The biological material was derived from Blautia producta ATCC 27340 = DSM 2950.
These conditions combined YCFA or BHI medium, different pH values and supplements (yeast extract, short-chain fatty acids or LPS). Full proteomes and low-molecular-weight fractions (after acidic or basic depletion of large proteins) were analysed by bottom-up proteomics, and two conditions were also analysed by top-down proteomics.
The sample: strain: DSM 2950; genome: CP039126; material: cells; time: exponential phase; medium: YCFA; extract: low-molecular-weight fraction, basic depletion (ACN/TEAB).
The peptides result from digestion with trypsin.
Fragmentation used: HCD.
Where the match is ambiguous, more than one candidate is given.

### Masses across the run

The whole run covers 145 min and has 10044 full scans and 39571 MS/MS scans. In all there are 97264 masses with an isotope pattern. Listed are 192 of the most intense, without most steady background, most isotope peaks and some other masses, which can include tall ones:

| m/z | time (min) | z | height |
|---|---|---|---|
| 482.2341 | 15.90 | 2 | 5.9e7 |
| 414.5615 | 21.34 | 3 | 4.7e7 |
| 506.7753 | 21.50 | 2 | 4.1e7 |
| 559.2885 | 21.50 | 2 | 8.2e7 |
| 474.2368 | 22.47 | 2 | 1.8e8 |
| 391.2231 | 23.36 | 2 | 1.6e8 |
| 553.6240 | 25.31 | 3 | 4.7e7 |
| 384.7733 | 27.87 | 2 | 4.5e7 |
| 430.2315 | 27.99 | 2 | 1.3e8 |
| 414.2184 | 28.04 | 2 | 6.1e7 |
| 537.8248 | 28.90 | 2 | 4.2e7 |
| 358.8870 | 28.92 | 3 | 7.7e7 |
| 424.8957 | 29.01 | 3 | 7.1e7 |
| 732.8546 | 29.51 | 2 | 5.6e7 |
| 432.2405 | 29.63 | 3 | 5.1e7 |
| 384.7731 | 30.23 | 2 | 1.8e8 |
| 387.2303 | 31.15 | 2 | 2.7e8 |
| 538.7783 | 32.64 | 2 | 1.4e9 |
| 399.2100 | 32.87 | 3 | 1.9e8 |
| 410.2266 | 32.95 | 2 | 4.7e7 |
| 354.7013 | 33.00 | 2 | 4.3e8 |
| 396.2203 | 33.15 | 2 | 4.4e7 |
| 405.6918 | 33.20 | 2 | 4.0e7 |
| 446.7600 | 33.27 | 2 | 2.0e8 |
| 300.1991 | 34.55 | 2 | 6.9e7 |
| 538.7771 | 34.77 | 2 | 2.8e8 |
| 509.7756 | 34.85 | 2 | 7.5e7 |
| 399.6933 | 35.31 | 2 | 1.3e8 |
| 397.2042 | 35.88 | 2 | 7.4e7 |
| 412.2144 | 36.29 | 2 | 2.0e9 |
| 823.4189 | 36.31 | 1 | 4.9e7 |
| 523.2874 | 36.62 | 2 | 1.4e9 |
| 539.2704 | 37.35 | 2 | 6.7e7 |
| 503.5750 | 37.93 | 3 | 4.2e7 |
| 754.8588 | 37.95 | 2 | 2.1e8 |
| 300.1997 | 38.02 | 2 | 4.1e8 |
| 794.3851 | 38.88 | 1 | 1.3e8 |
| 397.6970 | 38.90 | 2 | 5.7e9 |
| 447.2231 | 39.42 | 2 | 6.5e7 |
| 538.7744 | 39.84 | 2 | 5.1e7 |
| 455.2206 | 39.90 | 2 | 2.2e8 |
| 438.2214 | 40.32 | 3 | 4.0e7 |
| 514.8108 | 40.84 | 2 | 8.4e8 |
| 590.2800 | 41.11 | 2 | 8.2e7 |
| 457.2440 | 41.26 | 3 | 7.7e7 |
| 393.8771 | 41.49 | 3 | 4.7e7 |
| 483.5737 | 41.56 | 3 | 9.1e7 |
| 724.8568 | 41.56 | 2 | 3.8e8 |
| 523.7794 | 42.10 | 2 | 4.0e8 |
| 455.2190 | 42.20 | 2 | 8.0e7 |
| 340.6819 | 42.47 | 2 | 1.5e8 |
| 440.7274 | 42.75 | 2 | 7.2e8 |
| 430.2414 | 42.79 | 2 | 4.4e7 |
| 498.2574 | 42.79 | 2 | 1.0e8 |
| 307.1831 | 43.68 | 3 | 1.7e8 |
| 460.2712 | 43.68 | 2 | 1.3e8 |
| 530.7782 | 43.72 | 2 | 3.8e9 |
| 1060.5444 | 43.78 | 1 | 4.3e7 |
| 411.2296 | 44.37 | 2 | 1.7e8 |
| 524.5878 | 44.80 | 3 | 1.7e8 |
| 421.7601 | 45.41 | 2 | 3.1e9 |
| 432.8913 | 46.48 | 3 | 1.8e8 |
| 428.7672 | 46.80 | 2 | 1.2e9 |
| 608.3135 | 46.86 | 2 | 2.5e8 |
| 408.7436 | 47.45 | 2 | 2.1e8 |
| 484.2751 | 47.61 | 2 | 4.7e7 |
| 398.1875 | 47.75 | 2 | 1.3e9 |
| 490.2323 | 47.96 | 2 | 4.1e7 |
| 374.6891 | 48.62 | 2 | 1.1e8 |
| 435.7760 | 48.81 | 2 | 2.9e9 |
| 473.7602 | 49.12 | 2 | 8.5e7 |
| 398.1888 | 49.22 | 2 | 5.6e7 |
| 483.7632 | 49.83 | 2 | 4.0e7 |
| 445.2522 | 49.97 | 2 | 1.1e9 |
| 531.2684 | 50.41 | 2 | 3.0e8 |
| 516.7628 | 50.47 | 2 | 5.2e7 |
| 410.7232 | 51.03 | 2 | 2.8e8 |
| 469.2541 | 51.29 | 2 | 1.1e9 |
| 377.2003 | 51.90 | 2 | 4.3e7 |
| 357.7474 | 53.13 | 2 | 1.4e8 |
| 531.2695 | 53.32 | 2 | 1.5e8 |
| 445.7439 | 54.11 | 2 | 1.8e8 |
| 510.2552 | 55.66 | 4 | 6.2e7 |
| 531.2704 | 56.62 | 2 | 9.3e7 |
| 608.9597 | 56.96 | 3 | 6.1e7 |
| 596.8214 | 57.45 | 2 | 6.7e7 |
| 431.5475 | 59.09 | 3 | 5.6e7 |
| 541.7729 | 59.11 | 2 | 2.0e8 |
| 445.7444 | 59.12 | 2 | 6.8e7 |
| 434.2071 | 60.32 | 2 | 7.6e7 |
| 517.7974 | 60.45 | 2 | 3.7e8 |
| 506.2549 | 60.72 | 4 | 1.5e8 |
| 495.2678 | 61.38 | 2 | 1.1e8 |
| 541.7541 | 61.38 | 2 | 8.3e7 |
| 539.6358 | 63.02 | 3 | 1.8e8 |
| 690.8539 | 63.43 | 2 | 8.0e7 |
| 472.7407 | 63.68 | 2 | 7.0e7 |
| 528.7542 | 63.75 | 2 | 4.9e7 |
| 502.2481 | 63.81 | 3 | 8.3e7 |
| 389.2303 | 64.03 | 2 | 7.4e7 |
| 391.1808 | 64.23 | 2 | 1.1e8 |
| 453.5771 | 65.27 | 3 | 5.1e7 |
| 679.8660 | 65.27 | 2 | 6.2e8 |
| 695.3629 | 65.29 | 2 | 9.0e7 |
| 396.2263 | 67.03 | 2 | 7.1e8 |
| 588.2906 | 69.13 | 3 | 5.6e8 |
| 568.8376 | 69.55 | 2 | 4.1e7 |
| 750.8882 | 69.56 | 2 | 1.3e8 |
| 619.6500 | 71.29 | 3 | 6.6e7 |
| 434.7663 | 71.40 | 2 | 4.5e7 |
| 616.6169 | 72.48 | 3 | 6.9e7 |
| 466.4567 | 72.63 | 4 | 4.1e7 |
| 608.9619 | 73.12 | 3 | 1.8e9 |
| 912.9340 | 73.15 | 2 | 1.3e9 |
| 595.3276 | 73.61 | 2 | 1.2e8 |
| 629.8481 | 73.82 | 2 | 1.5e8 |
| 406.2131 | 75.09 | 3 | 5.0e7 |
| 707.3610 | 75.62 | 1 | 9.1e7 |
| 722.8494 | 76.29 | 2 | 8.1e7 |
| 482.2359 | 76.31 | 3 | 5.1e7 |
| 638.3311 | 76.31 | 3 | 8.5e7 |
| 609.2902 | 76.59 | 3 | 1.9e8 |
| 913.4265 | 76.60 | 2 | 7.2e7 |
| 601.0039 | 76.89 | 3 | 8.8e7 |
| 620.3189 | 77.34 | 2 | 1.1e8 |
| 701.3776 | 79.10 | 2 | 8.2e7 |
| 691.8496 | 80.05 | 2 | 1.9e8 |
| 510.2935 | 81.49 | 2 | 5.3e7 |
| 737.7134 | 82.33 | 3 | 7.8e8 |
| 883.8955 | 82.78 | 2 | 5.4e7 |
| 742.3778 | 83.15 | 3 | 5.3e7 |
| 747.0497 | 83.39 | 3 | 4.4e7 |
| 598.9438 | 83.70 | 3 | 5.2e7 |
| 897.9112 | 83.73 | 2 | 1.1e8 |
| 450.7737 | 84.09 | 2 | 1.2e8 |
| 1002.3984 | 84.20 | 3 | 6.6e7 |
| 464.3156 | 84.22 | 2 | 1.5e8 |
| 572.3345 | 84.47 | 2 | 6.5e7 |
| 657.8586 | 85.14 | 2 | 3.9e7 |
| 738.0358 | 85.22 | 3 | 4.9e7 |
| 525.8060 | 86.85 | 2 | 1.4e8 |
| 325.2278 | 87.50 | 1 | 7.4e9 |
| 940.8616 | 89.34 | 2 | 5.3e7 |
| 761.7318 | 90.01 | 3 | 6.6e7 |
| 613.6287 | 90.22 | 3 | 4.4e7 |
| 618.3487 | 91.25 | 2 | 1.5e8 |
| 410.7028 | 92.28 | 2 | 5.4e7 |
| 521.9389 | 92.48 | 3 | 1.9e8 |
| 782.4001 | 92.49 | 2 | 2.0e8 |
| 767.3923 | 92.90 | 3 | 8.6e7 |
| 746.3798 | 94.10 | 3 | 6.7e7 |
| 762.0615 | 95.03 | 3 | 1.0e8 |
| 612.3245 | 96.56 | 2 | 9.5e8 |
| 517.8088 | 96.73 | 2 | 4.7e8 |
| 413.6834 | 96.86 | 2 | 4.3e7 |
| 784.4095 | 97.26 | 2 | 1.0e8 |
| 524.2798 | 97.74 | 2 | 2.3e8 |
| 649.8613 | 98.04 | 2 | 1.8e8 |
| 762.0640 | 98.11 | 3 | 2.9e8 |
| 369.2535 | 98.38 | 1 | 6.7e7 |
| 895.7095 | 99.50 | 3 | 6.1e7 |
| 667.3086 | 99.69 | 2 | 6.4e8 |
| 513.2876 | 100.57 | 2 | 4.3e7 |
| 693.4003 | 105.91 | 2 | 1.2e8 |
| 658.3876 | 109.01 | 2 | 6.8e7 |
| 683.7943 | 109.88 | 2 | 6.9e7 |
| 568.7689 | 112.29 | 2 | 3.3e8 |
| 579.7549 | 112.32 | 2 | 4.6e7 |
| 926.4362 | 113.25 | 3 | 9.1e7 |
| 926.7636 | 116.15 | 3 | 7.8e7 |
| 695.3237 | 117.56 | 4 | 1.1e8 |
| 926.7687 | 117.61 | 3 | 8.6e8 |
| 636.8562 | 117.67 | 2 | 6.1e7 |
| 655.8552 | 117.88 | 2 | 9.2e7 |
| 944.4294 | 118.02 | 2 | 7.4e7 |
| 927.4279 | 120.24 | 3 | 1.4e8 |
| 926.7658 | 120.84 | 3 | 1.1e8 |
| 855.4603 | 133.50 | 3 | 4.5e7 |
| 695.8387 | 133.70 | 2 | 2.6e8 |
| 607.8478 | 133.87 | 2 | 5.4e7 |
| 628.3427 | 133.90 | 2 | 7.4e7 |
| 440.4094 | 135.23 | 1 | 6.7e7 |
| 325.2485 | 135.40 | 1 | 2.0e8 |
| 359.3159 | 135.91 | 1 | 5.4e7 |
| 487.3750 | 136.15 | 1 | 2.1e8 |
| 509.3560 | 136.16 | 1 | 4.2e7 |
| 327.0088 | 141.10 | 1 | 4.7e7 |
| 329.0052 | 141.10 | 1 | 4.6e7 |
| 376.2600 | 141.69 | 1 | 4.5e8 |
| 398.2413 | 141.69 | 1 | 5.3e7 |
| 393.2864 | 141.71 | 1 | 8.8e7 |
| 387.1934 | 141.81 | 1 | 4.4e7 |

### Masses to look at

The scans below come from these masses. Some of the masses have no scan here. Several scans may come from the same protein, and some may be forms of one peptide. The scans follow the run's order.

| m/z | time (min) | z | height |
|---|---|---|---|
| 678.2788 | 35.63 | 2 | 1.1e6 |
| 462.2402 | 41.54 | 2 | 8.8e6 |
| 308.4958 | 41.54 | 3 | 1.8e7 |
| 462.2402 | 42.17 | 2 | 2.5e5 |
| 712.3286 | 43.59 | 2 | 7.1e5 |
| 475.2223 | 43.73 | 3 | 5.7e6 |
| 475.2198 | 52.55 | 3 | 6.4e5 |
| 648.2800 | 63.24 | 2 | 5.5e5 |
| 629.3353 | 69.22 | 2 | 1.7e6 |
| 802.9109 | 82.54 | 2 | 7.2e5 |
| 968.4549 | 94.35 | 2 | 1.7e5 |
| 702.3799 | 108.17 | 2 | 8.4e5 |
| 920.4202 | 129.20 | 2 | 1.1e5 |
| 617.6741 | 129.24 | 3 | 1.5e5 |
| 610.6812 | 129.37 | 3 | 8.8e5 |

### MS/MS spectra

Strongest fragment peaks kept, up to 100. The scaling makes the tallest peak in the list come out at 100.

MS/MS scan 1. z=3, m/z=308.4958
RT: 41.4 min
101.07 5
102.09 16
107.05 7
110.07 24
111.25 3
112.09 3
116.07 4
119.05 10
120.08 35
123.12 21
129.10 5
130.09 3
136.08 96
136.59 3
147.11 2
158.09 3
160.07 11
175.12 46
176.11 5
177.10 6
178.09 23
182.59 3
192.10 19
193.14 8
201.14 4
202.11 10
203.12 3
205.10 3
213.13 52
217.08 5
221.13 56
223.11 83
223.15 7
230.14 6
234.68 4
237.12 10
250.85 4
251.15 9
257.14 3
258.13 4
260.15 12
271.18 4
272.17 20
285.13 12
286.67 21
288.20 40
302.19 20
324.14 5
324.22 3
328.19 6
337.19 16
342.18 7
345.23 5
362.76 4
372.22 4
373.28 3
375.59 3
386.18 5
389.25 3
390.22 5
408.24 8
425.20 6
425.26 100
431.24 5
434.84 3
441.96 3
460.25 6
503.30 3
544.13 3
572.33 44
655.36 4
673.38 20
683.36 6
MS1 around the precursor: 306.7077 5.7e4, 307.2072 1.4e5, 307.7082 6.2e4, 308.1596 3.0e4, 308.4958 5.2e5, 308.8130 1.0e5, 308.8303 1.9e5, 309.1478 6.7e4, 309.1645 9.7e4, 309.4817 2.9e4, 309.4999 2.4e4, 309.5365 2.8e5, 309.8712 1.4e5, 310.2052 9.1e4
Plausible peptides:
- SYTFHLR 99%
Protein: ABC transporter substrate-binding protein (GXM18_05365, A0ABX6J4D7)
Peaks accounted for:
- 425.26: y3
- 136.08: Imm-Y
- 223.11: a2
- 213.13: y3²⁺
- 175.12: y1
- 572.33: y4
- 288.20: y2
- 120.08: Imm-F
- 110.07: Imm-H
- 286.67: y4²⁺
- 673.38: y5
- 337.19: y5²⁺
- 285.13: internal FH
- 251.15: internal HL
- 408.24: y3-NH3
- 223.15: internal HL-CO
- 328.19: y5-H2O²⁺
- 386.18: internal TFH
- 655.36: y5-H2O
- 271.18: y2-NH3
- 158.09: y1-NH3
- 257.14: internal FH-CO
- 112.09: Imm-R-NH3

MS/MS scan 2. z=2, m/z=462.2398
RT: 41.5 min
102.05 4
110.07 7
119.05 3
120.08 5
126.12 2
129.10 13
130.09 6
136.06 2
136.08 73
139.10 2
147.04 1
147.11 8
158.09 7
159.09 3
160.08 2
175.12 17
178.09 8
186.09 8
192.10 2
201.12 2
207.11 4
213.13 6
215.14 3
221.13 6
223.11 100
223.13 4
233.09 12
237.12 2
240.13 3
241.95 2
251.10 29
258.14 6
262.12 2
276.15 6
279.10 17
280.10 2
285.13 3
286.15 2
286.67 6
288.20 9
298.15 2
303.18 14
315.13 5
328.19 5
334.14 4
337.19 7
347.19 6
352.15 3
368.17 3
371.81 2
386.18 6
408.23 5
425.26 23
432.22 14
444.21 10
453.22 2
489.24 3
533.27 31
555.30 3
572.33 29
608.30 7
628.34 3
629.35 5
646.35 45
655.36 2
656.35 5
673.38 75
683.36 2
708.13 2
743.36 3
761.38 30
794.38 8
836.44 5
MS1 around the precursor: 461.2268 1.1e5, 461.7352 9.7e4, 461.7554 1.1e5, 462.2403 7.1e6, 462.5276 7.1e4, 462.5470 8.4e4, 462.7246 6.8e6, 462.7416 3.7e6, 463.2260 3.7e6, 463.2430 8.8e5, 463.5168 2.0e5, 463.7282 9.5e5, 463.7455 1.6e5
Same neutral mass as scan 1, in a different charge state and at about the same time. Recurring here: that scan's y1, y2, y3, y4, y4²⁺, y5 and y5²⁺.
Plausible peptides:
- SYTFHLR 99%
Protein: ABC transporter substrate-binding protein (GXM18_05365, A0ABX6J4D7)
Peaks accounted for:
- 223.11: a2
- 673.38: y5
- 136.08: Imm-Y
- 251.10: b2
- 572.33: y4
- 425.26: y3
- 175.12: y1
- 233.09: b2-H2O
- 288.20: y2
- 158.09: y1-NH3
- 110.07: Imm-H
- 337.19: y5²⁺
- 386.18: internal TFH
- 286.67: y4²⁺
- 408.23: y3-NH3
- 656.35: y5-NH3
- 328.19: y5-H2O²⁺
- 120.08: Imm-F
- 836.44: y6
- 334.14: b3-H2O
- 285.13: internal FH
- 555.30: y4-NH3
- 352.15: b3
- 368.17: internal TFH-H2O
- 655.36: y5-H2O

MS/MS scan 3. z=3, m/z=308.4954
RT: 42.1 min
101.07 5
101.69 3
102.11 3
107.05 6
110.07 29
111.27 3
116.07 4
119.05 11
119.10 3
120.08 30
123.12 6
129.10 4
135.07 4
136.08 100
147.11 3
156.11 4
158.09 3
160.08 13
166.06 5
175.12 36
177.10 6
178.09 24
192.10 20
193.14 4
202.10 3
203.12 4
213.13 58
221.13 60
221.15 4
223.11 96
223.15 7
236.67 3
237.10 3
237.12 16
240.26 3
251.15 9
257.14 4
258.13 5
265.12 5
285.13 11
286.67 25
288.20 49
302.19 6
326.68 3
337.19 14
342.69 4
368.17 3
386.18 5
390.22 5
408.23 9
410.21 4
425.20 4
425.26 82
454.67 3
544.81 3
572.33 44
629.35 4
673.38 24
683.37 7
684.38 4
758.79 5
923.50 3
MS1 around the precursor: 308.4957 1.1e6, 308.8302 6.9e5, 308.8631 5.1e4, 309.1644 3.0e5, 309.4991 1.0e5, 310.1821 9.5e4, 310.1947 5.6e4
Same neutral mass as scan 2, in a different charge state. The peaks in common include scan 2's y1, y2, y3, y4, y4²⁺, y5 and y5²⁺.
Plausible peptides:
- SYTFHLR 99%
Protein: ABC transporter substrate-binding protein (GXM18_05365, A0ABX6J4D7)
Peaks accounted for:
- 136.08: Imm-Y
- 223.11: a2
- 425.26: y3
- 213.13: y3²⁺
- 288.20: y2
- 572.33: y4
- 175.12: y1
- 120.08: Imm-F
- 110.07: Imm-H
- 286.67: y4²⁺
- 673.38: y5
- 237.12: internal YT-CO
- 337.19: y5²⁺
- 285.13: internal FH
- 408.23: y3-NH3
- 251.15: internal HL
- 223.15: internal HL-CO
- 386.18: internal TFH
- 265.12: internal YT
- 257.14: internal FH-CO
- 410.21: y6-NH3²⁺
- 368.17: internal TFH-H2O
- 158.09: y1-NH3

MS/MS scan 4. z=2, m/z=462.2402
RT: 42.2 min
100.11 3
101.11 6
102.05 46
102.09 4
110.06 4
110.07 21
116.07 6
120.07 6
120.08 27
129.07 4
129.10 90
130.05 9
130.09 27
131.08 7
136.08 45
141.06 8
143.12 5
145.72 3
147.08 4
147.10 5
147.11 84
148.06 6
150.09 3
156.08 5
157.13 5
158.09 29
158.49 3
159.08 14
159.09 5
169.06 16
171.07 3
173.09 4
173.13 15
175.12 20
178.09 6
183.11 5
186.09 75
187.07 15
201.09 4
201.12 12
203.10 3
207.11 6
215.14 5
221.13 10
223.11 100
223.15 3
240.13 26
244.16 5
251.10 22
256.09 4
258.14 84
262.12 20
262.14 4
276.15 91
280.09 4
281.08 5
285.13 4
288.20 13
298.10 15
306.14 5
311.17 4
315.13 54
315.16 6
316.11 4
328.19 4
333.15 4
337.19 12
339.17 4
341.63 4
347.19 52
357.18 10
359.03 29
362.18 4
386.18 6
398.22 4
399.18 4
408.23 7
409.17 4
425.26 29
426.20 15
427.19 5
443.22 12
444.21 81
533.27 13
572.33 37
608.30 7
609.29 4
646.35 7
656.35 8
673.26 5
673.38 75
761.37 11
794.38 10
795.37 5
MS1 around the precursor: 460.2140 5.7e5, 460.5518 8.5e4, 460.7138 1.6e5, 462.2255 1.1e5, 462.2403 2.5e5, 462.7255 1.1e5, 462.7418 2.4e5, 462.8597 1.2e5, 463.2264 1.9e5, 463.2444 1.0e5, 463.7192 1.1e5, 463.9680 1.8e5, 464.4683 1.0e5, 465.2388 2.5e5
The same neutral mass as scan 1, at another charge. Recurring here: that scan's y1, y2, y3, y4, y5 and y5²⁺.
Plausible peptides:
- SYTFHLR 95%
Protein: ABC transporter substrate-binding protein (GXM18_05365, A0ABX6J4D7)
Peaks accounted for:
- 223.11: a2
- 673.38: y5
- 136.08: Imm-Y
- 572.33: y4
- 425.26: y3
- 158.09: y1-NH3
- 120.08: Imm-F
- 251.10: b2
- 110.07: Imm-H
- 175.12: y1
- 288.20: y2
- 337.19: y5²⁺
- 656.35: y5-NH3
- 408.23: y3-NH3
- 386.18: internal TFH
- 398.22: internal FHL
- 328.19: y5-H2O²⁺

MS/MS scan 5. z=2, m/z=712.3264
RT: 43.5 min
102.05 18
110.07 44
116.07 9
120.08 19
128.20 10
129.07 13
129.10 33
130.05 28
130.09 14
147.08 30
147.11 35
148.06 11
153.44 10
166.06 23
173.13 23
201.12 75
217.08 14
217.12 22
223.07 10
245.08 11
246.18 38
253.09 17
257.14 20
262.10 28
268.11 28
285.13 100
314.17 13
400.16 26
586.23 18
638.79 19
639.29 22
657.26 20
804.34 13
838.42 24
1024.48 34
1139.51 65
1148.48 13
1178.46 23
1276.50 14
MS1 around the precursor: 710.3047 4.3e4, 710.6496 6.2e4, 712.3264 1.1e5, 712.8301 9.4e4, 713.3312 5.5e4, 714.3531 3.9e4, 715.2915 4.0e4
Plausible peptides:
- FHDGEAFTSADVK 99%
Protein: ABC transporter substrate-binding protein (GXM18_05365, A0ABX6J4D7)
Peaks accounted for:
- 285.13: b2
- 1139.51: y11
- 110.07: Imm-H
- 246.18: y2
- 147.11: y1
- 1024.48: y10
- 129.10: y1-H2O
- 400.16: b3
- 838.42: y8
- 1178.46: b11
- 639.29: y12²⁺ isotope
- 657.26: b6
- 257.14: a2
- 120.08: Imm-F
- 638.79: y12²⁺
- 102.05: Imm-E
- 586.23: b5
- 253.09: internal HD
- 130.09: y1-NH3
- 804.34: b7

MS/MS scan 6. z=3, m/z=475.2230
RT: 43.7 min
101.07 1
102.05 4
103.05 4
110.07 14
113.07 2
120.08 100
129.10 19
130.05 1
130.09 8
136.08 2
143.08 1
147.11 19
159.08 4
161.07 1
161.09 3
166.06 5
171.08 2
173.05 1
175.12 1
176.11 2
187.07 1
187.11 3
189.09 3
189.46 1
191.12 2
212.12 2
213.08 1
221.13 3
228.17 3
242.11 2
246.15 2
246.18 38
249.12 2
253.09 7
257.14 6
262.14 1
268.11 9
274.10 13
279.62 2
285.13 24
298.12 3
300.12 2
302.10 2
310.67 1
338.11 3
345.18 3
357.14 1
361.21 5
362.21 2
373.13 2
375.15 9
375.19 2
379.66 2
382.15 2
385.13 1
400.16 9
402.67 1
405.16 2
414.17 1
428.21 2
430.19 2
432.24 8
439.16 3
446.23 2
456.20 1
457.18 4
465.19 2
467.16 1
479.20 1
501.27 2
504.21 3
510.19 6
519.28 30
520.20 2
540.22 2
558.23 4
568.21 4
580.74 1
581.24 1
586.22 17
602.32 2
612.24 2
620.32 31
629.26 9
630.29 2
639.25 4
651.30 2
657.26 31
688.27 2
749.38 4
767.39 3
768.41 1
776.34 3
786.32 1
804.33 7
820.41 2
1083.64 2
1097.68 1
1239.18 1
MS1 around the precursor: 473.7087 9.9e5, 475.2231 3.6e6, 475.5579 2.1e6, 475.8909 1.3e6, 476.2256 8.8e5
Same neutral mass as scan 5, at another charge and at about the same time. The peaks in common include scan 5's b2, b3, b5, b6, b7, y1 and y2.
Plausible peptides:
- FHDGEAFTSADVK 99%
Protein: ABC transporter substrate-binding protein (GXM18_05365, A0ABX6J4D7)
Peaks accounted for:
- 120.08: Imm-F
- 246.18: y2
- 657.26: b6
- 620.32: y6
- 519.28: y5
- 285.13: b2
- 129.10: y1-H2O
- 147.11: y1
- 586.22: b5
- 110.07: Imm-H
- 274.10: internal SAD
- 375.15: internal TSAD
- 400.16: b3
- 629.26: a6
- 130.09: y1-NH3
- 432.24: y4
- 253.09: internal HD
- 804.33: b7
- 257.14: a2
- 361.21: y3
- 102.05: Imm-E
- 457.18: b4
- 568.21: b5-H2O
- 558.23: a5
- 159.08: internal SA
- 639.25: b6-H2O
- 749.38: y7-H2O
- 228.17: y2-H2O
- 439.16: internal HDGE
- 189.09: internal TS
- 767.39: y7
- 776.34: a7
- 221.13: internal FT-CO
- 161.09: internal TS-CO
- 171.08: internal TS-H2O
- 501.27: y5-H2O
- 302.10: internal DGE
- 820.41: y8-H2O
- 249.12: internal FT
- 373.13: internal DGEA
- 382.15: b3-H2O
- 375.19: y7-H2O²⁺
- 602.32: y6-H2O
- 581.24: b11-H2O²⁺ isotope
- 310.67: y6²⁺
- 786.32: b7-H2O
- 173.05: internal DG
- 580.74: b11-H2O²⁺
- 187.07: internal GE

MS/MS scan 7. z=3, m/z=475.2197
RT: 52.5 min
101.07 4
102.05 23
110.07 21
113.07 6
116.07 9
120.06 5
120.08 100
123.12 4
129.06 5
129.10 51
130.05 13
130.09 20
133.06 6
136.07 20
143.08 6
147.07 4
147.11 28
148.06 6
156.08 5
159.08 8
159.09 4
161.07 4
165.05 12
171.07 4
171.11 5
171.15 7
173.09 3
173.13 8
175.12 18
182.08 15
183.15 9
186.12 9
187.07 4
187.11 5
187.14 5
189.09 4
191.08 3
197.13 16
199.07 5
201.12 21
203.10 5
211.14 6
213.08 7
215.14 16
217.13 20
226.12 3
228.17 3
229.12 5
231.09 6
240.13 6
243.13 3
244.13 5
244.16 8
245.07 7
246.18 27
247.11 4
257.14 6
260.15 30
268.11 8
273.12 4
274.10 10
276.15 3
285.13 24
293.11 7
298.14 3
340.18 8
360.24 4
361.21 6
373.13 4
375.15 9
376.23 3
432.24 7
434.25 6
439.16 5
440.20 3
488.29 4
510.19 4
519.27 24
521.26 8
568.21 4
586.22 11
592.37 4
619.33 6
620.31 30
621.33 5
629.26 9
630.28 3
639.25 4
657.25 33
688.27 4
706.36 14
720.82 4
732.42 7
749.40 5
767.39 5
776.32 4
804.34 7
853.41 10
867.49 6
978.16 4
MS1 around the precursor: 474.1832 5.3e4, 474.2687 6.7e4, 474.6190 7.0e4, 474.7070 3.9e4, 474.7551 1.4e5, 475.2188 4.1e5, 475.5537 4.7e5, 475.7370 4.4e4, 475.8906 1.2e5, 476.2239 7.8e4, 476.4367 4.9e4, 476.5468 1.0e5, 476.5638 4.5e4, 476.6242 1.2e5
Same neutral mass as scan 5, in a different charge state, but 9 min later. Recurring here: that scan's b2, b5, b6, b7, y1 and y2.
Plausible peptides:
- FHDGEAFTSADVK 99%
Protein: ABC transporter substrate-binding protein (GXM18_05365, A0ABX6J4D7)
Peaks accounted for:
- 120.08: Imm-F
- 129.10: y1-H2O
- 657.25: b6
- 620.31: y6
- 147.11: y1
- 246.18: y2
- 519.27: y5
- 285.13: b2
- 102.05: Imm-E
- 110.07: Imm-H
- 130.09: y1-NH3
- 586.22: b5
- 274.10: internal SAD
- 629.26: a6
- 375.15: internal TSAD
- 432.24: y4
- 804.34: b7
- 361.21: y3
- 257.14: a2
- 767.39: y7
- 439.16: internal HDGE
- 639.25: b6-H2O
- 568.21: b5-H2O
- 228.17: y2-H2O
- 630.28: y12-NH3²⁺

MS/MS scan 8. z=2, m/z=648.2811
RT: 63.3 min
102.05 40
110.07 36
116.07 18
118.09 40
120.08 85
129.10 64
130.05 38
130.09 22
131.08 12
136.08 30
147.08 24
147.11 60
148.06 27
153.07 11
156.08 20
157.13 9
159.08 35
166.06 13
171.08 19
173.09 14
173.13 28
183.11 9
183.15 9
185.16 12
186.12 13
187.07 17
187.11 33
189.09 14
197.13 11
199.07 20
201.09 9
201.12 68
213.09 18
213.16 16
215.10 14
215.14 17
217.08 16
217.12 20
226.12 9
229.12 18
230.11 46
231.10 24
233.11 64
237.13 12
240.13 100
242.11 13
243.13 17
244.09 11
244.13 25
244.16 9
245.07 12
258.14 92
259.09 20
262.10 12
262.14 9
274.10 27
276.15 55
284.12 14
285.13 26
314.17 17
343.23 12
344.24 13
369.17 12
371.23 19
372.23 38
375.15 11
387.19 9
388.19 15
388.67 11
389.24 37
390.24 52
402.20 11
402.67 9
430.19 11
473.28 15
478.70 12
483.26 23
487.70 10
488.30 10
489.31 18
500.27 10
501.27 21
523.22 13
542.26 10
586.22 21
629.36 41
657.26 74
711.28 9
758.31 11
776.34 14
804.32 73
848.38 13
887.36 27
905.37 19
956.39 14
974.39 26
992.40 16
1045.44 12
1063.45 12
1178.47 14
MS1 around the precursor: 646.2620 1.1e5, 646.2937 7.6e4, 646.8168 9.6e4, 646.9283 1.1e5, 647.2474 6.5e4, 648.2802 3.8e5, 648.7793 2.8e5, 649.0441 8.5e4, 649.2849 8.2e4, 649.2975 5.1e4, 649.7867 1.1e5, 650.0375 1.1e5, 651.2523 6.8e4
Compared with scan 7, the neutral mass is about 128.09 Da lighter. The peaks in common include scan 7's b2, b5, b6 and b7. Shifted by that mass: scan 7's y2 to 118.09 (y1 here), y3 to 233.11 (y2 here).
Plausible peptides:
- FHDGEAFTSADV 99%
Protein: ABC transporter substrate-binding protein (GXM18_05365, A0ABX6J4D7)
Peaks accounted for:
- 120.08: Imm-F
- 657.26: b6
- 804.32: b7
- 233.11: y2
- 118.09: y1
- 102.05: Imm-E
- 110.07: Imm-H
- 274.10: internal SAD
- 887.36: b8-H2O
- 974.39: b9-H2O
- 285.13: b2
- 586.22: b5
- 905.37: b8
- 992.40: b9
- 1178.47: b11
- 215.10: y2-H2O
- 523.22: b10-H2O²⁺
- 1063.45: b10
- 1045.44: b10-H2O
- 375.15: internal TSAD
- 487.70: b9-H2O²⁺
- 402.67: b7²⁺

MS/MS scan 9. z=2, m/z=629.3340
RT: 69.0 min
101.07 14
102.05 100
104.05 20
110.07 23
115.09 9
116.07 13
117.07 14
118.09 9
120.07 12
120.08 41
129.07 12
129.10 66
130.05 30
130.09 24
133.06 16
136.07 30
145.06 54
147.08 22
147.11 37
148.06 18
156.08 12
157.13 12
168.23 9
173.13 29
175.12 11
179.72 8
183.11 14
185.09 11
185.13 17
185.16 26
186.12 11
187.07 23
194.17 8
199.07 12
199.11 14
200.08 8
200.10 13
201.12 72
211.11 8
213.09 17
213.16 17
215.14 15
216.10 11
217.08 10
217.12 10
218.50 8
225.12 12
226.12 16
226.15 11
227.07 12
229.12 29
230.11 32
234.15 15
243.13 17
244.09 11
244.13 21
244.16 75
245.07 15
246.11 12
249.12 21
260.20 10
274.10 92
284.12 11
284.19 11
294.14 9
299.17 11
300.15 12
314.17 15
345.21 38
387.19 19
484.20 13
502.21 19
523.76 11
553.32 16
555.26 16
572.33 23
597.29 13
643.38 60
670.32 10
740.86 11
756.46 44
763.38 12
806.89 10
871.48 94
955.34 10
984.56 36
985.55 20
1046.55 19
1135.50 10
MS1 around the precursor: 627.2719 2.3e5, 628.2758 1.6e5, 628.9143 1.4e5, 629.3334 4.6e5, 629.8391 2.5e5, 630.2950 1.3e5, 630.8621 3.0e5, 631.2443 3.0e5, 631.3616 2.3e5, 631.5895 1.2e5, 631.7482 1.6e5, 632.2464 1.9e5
Plausible peptides:
- SGELDLAQVTPK 90%
Protein: ABC transporter substrate-binding protein (GXM18_05365, A0ABX6J4D7)
Peaks accounted for:
- 102.05: Imm-E
- 871.48: y8
- 274.10: b3
- 244.16: y2
- 129.10: y1-H2O
- 643.38: y6
- 145.06: b2
- 756.46: y7
- 345.21: y3
- 147.11: y1
- 984.56: y9
- 130.09: y1-NH3
- 572.33: y5
- 387.19: b4
- 502.21: b5
- 117.07: a2
- 101.07: Imm-Q
- 597.29: b6-H2O
- 484.20: b5-H2O
- 300.15: internal GEL
- 246.11: a3
- 226.15: y2-H2O

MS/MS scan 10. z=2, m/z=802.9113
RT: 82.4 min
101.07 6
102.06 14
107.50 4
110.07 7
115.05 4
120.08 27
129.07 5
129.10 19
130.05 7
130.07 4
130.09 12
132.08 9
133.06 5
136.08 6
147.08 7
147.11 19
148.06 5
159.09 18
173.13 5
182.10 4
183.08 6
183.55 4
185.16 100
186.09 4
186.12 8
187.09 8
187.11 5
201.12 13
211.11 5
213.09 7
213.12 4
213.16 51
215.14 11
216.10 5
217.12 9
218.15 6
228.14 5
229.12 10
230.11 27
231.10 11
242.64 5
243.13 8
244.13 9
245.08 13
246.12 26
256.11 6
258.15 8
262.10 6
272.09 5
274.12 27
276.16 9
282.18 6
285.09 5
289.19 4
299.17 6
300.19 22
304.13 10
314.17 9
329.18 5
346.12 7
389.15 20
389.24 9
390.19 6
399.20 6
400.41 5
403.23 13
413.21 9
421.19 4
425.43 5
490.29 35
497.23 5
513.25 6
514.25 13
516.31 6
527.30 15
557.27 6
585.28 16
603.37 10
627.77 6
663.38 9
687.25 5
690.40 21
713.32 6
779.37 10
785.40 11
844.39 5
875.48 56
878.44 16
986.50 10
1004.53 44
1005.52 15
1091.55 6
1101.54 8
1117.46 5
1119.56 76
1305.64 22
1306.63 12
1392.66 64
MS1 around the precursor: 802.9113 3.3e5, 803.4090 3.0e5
Plausible peptides:
- LVSWDEGQSITLEK 99%
Protein: ABC transporter substrate-binding protein (GXM18_05365, A0ABX6J4D7)
Peaks accounted for:
- 185.16: a2
- 1119.56: y10
- 1392.66: y12
- 875.48: y8
- 213.16: b2
- 1004.53: y9
- 490.29: y4
- 274.12: internal SW
- 246.12: internal SW-CO
- 1305.64: y11
- 300.19: b3
- 690.40: y6
- 389.15: internal SWD
- 147.11: y1
- 129.10: y1-H2O
- 159.09: Imm-W
- 102.06: Imm-E
- 201.12: internal SI
- 245.08: internal DE
- 130.09: y1-NH3
- 215.14: internal IT
- 603.37: y5
- 986.50: y9-H2O
- 389.24: y3
- 276.16: y2
- 258.15: y2-H2O
- 1101.54: y10-H2O
- 243.13: internal LE
- 101.07: Imm-Q
- 256.11: internal SW-H2O
- 282.18: b3-H2O
- 187.11: internal VS
- 173.13: internal SI-CO
- 216.10: internal QS
- 329.18: internal QSI
- 186.09: internal GQ

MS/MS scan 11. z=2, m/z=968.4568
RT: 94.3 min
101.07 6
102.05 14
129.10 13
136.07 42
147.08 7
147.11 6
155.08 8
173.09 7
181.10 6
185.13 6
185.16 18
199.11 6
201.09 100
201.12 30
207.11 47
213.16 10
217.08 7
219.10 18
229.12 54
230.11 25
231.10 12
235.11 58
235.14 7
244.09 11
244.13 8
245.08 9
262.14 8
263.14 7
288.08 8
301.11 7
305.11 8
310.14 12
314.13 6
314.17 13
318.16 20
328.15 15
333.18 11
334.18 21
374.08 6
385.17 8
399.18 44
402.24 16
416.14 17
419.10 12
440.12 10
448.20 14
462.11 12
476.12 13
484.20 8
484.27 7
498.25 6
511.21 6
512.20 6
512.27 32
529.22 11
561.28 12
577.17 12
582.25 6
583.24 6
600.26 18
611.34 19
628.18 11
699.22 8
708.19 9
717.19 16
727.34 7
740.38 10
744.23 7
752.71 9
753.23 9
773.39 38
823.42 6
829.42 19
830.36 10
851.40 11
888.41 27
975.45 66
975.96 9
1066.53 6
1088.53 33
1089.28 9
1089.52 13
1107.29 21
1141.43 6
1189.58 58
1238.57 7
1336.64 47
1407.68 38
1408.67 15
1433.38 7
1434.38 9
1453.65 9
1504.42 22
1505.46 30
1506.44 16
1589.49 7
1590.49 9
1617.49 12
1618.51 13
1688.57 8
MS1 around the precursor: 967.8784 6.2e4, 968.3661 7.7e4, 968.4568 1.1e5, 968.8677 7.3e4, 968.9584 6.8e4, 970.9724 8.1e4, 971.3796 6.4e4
Plausible peptides:
- DGDQLAFTISN[Deamidated]GQADQVR 99%
Protein: ABC transporter substrate-binding protein (GXM18_05365, A0ABX6J4D7)
Peaks accounted for:
- 975.45: y9
- 1189.58: y11
- 1336.64: y12
- 1407.68: y13
- 773.39: y7
- 1088.53: y10
- 888.41: y8
- 600.26: b6
- 416.14: b4
- 402.24: y3
- 529.22: b5
- 830.36: b8-H2O
- 288.08: b3
- 301.11: internal GDQ
- 583.24: b6-NH3
- 512.20: b5-NH3
- 582.25: b6-H2O
- 101.07: Imm-Q
- 511.21: b5-H2O

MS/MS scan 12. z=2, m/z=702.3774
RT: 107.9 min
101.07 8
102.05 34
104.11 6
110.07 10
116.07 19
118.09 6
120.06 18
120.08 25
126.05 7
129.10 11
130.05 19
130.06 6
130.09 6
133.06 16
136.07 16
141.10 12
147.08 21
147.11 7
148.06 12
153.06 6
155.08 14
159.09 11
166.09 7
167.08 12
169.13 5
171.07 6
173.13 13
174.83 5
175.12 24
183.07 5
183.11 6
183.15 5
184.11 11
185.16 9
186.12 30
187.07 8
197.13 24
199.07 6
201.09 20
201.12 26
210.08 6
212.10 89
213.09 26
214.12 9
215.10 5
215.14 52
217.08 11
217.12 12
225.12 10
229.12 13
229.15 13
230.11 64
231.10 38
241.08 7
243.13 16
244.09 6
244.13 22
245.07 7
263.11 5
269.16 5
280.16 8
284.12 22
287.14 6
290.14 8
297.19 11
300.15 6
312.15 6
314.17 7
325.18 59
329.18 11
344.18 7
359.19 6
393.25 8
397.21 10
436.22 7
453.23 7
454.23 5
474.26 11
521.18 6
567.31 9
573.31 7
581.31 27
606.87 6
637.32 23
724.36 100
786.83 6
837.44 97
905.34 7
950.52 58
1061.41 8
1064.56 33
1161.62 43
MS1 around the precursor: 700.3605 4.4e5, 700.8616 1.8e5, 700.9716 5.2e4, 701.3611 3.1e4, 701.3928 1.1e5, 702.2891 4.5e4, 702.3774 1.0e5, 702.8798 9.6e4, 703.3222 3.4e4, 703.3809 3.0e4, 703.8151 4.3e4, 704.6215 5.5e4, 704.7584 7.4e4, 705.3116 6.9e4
Plausible peptides:
- ELPNILSYAIDR 99%
Protein: ABC transporter substrate-binding protein (GXM18_05365, A0ABX6J4D7)
Peaks accounted for:
- 724.36: y6
- 837.44: y7
- 325.18: internal LPN
- 950.52: y8
- 215.14: a2
- 1161.62: y10
- 102.05: a1
- 1064.56: y9
- 581.31: y10²⁺
- 175.12: y1
- 637.32: y5
- 243.13: b2
- 136.07: Imm-Y
- 474.26: y4
- 225.12: b2-H2O
- 567.31: b5
- 290.14: y2
- 436.22: b4-H2O
- 300.15: internal AID
- 454.23: b4

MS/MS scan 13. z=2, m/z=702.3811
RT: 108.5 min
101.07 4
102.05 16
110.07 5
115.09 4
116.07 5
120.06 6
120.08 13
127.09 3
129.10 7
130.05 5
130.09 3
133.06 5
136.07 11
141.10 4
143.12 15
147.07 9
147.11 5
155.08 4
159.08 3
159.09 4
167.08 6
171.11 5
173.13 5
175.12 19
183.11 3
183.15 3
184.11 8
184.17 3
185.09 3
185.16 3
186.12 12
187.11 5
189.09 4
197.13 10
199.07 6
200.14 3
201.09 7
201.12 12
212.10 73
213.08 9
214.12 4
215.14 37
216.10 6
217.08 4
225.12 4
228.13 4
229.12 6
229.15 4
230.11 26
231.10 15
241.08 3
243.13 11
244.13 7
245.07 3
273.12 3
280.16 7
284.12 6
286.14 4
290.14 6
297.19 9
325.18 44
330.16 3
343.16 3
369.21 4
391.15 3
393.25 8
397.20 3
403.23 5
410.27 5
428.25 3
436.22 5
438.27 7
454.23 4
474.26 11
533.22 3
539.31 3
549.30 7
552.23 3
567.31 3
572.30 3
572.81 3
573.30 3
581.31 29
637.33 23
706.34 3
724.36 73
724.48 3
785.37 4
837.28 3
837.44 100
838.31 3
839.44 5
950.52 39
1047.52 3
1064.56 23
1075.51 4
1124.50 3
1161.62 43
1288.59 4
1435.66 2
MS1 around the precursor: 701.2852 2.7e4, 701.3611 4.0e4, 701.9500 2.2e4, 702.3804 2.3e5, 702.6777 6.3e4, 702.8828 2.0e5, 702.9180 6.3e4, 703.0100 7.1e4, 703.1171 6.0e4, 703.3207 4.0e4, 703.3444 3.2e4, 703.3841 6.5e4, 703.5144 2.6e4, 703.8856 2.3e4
The same precursor as scan 12. Shared peaks include that scan's y4, y5, y6, y7, y8, y9, y10 and y10²⁺.
Plausible peptides:
- ELPNILSYAIDR 99%
Protein: ABC transporter substrate-binding protein (GXM18_05365, A0ABX6J4D7)
Peaks accounted for:
- 837.44: y7
- 212.10: internal PN
- 724.36: y6
- 325.18: internal LPN
- 1161.62: y10
- 950.52: y8
- 215.14: a2
- 581.31: y10²⁺
- 637.33: y5
- 1064.56: y9
- 175.12: y1
- 102.05: a1
- 201.12: internal LS
- 136.07: Imm-Y
- 474.26: y4
- 243.13: b2
- 184.11: internal PN-CO
- 438.27: internal LPNI
- 549.30: b5-H2O
- 290.14: y2
- 229.12: internal ID
- 436.22: b4-H2O
- 403.23: y3
- 173.13: internal LS-CO
- 225.12: b2-H2O
- 228.13: internal NI
- 454.23: b4
- 567.31: b5
- 273.12: y2-NH3
- 706.34: y6-H2O
- 539.31: a5
- 428.25: internal NILS
- 183.11: internal LS-H2O
- 200.14: internal NI-CO

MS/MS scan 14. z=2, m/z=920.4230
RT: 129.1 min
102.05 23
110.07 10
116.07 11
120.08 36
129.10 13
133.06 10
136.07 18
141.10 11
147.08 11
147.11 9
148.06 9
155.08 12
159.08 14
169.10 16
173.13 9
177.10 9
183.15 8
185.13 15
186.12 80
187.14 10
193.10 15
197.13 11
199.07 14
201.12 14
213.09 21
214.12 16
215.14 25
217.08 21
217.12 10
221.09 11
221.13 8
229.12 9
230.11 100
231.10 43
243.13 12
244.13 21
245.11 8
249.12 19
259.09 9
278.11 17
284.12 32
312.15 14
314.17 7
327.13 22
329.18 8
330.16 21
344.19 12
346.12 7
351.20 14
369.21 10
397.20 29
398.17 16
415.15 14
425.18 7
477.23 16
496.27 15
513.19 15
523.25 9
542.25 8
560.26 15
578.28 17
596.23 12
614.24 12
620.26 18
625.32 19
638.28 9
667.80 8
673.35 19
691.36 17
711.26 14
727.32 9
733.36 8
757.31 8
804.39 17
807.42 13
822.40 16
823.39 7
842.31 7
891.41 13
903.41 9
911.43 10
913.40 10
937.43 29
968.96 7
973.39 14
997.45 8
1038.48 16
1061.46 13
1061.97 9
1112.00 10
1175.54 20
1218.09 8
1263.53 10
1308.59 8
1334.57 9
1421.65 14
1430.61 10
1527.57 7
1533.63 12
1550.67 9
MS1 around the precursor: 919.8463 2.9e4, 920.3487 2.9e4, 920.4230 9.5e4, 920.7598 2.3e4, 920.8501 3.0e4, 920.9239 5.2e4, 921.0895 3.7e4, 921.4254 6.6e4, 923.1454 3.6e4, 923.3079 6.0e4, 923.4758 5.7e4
Plausible peptides:
- FTLDTIMDPDNASEIAS 99%
Protein: ABC transporter substrate-binding protein (GXM18_05365, A0ABX6J4D7)
Peaks accounted for:
- 120.08: Imm-F
- 937.43: b8
- 102.05: Imm-E
- 327.13: internal PDN
- 330.16: internal TLD
- 673.35: b6-H2O
- 249.12: b2
- 691.36: b6
- 578.28: b5
- 804.39: b7-H2O
- 822.40: b7
- 477.23: b4
- 398.17: internal PDNA
- 560.26: b5-H2O
- 159.08: y2-H2O
- 312.15: internal TLD-H2O
- 614.24: internal PDNASE
- 344.19: b3-H2O
- 1533.63: b14-NH3
- 1263.53: b11
- 1334.57: b12
- 1550.67: b14
- 903.41: y9
- 221.13: a2
- 314.17: internal EIA

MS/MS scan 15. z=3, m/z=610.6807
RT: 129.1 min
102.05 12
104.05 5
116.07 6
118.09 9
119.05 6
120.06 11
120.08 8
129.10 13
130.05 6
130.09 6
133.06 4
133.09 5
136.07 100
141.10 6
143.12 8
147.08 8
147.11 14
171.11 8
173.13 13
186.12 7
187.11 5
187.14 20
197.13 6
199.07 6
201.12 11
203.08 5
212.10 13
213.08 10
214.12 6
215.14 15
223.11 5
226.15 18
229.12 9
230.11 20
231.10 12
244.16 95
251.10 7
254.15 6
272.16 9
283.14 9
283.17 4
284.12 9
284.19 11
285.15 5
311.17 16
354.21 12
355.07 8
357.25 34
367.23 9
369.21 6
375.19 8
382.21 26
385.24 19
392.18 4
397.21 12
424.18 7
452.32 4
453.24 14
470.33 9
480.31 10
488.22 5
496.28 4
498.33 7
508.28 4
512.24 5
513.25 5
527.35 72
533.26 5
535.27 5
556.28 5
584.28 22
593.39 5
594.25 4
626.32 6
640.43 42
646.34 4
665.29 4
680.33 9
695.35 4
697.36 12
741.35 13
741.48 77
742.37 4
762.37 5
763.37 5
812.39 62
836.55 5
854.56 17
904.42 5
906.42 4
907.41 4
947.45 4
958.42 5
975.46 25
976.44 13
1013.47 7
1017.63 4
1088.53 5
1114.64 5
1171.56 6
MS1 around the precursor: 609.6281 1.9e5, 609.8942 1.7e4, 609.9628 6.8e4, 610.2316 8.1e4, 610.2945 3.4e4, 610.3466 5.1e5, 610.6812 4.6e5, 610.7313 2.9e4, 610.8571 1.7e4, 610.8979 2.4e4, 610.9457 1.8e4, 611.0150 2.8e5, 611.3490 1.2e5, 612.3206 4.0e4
Plausible peptides:
- APNVAMLDYLTIGILPK with an M+1 precursor 99%
Protein: ABC transporter substrate-binding protein (GXM18_05365, A0ABX6J4D7)
Peaks accounted for:
- 136.07: Imm-Y
- 244.16: y2
- 741.48: y7
- 527.35: y5
- 812.39: b8
- 640.43: y6
- 357.25: y3
- 382.21: b4
- 975.46: b9
- 584.28: b6
- 187.14: internal LT-CO
- 385.24: internal LTIG
- 226.15: y2-H2O
- 854.56: y8
- 311.17: internal PNV
- 215.14: internal LT
- 147.11: y1
- 453.24: b5
- 129.10: y1-H2O
- 212.10: internal PN
- 354.21: a4
- 697.36: b7
- 201.12: internal LD-CO
- 284.19: internal IGI
- 229.12: internal LD
- 470.33: y4
- 272.16: internal TIG
- 283.14: b3
- 171.11: internal VA
- 143.12: internal VA-CO
- 186.12: internal NV-CO
- 130.09: y1-NH3
- 141.10: a2
- 197.13: internal LT-H2O
- 254.15: internal TIG-H2O
- 214.12: internal NV
- 1114.64: y10-H2O
- 104.05: Imm-M
- 836.55: y8-H2O
- 513.25: internal PNVAM
- 1088.53: b10
- 556.28: a6
- 958.42: b9-NH3
- 285.15: internal NVA
- 203.08: internal AM
- 1017.63: y9
- 947.45: a9
- 452.32: y4-H2O
- 392.18: internal LDY

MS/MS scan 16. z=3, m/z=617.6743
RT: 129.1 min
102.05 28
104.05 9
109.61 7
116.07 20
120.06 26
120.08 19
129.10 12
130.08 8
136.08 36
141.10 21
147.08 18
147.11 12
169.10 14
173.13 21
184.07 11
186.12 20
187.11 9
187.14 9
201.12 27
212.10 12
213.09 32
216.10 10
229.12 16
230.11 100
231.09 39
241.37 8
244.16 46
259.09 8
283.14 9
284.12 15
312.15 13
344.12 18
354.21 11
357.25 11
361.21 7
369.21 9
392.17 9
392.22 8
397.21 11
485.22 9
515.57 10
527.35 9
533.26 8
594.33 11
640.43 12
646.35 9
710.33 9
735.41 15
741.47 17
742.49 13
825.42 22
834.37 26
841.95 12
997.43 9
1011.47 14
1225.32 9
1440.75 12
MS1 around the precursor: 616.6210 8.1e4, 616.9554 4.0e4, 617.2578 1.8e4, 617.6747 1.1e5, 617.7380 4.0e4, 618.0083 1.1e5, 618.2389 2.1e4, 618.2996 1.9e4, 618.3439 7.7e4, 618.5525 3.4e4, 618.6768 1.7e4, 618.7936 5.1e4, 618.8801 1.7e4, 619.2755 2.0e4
Plausible peptides:
- APNVAMLDYLTIGILPK and a sodium ion in place of a proton (+21.982 Da), position not fixed by the fragments 90%
Protein: ABC transporter substrate-binding protein (GXM18_05365, A0ABX6J4D7)
Peaks accounted for:
- 244.16: y2
- 136.08: Imm-Y
- 834.37: b8
- 141.10: a2
- 741.47: y7
- 735.41: y13²⁺
- 169.10: b2
- 841.95: y15²⁺
- 640.43: y6
- 129.10: y1-H2O
- 147.11: y1
- 357.25: y3
- 527.35: y5
- 997.43: b9
- 104.05: Imm-M
- 283.14: b3
- 130.08: y1-NH3

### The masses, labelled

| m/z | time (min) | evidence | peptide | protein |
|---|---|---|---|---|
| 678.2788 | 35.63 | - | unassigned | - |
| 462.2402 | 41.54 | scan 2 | SYTFHLR | ABC transporter substrate-binding protein (A0ABX6J4D7) |
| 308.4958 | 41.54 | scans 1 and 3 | SYTFHLR | ABC transporter substrate-binding protein (A0ABX6J4D7) |
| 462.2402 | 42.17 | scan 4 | SYTFHLR | ABC transporter substrate-binding protein (A0ABX6J4D7) |
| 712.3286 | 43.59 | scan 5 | FHDGEAFTSADVK | ABC transporter substrate-binding protein (A0ABX6J4D7) |
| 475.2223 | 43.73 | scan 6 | FHDGEAFTSADVK | ABC transporter substrate-binding protein (A0ABX6J4D7) |
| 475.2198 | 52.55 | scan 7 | FHDGEAFTSADVK | ABC transporter substrate-binding protein (A0ABX6J4D7) |
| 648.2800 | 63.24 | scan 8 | FHDGEAFTSADV | ABC transporter substrate-binding protein (A0ABX6J4D7) |
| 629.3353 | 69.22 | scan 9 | SGELDLAQVTPK | ABC transporter substrate-binding protein (A0ABX6J4D7) |
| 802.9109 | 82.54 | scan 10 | LVSWDEGQSITLEK | ABC transporter substrate-binding protein (A0ABX6J4D7) |
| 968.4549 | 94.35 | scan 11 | DGDQLAFTISN[Deamidated]GQADQVR | ABC transporter substrate-binding protein (A0ABX6J4D7) |
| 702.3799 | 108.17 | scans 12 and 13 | ELPNILSYAIDR | ABC transporter substrate-binding protein (A0ABX6J4D7) |
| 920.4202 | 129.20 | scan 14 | FTLDTIMDPDNASEIAS | ABC transporter substrate-binding protein (A0ABX6J4D7) |
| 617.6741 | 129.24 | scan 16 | APNVAMLDYLTIGILPK and a sodium ion in place of a proton (+21.982 Da), position not fixed by the fragments | ABC transporter substrate-binding protein (A0ABX6J4D7) |
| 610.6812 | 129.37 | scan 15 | APNVAMLDYLTIGILPK with an M+1 precursor | ABC transporter substrate-binding protein (A0ABX6J4D7) |

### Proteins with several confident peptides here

- Scans 1, 2, 3, 4, 5, 6, 7, 8, 9, 10, 11, 12, 13, 14, 15 and 16: 9 peptides of ABC transporter substrate-binding protein (GXM18_05365, A0ABX6J4D7). These scans cover residues 102-108, 113-142, 164-180, 205-218, 249-260, 298-309 and 368-385 of its 527 residues.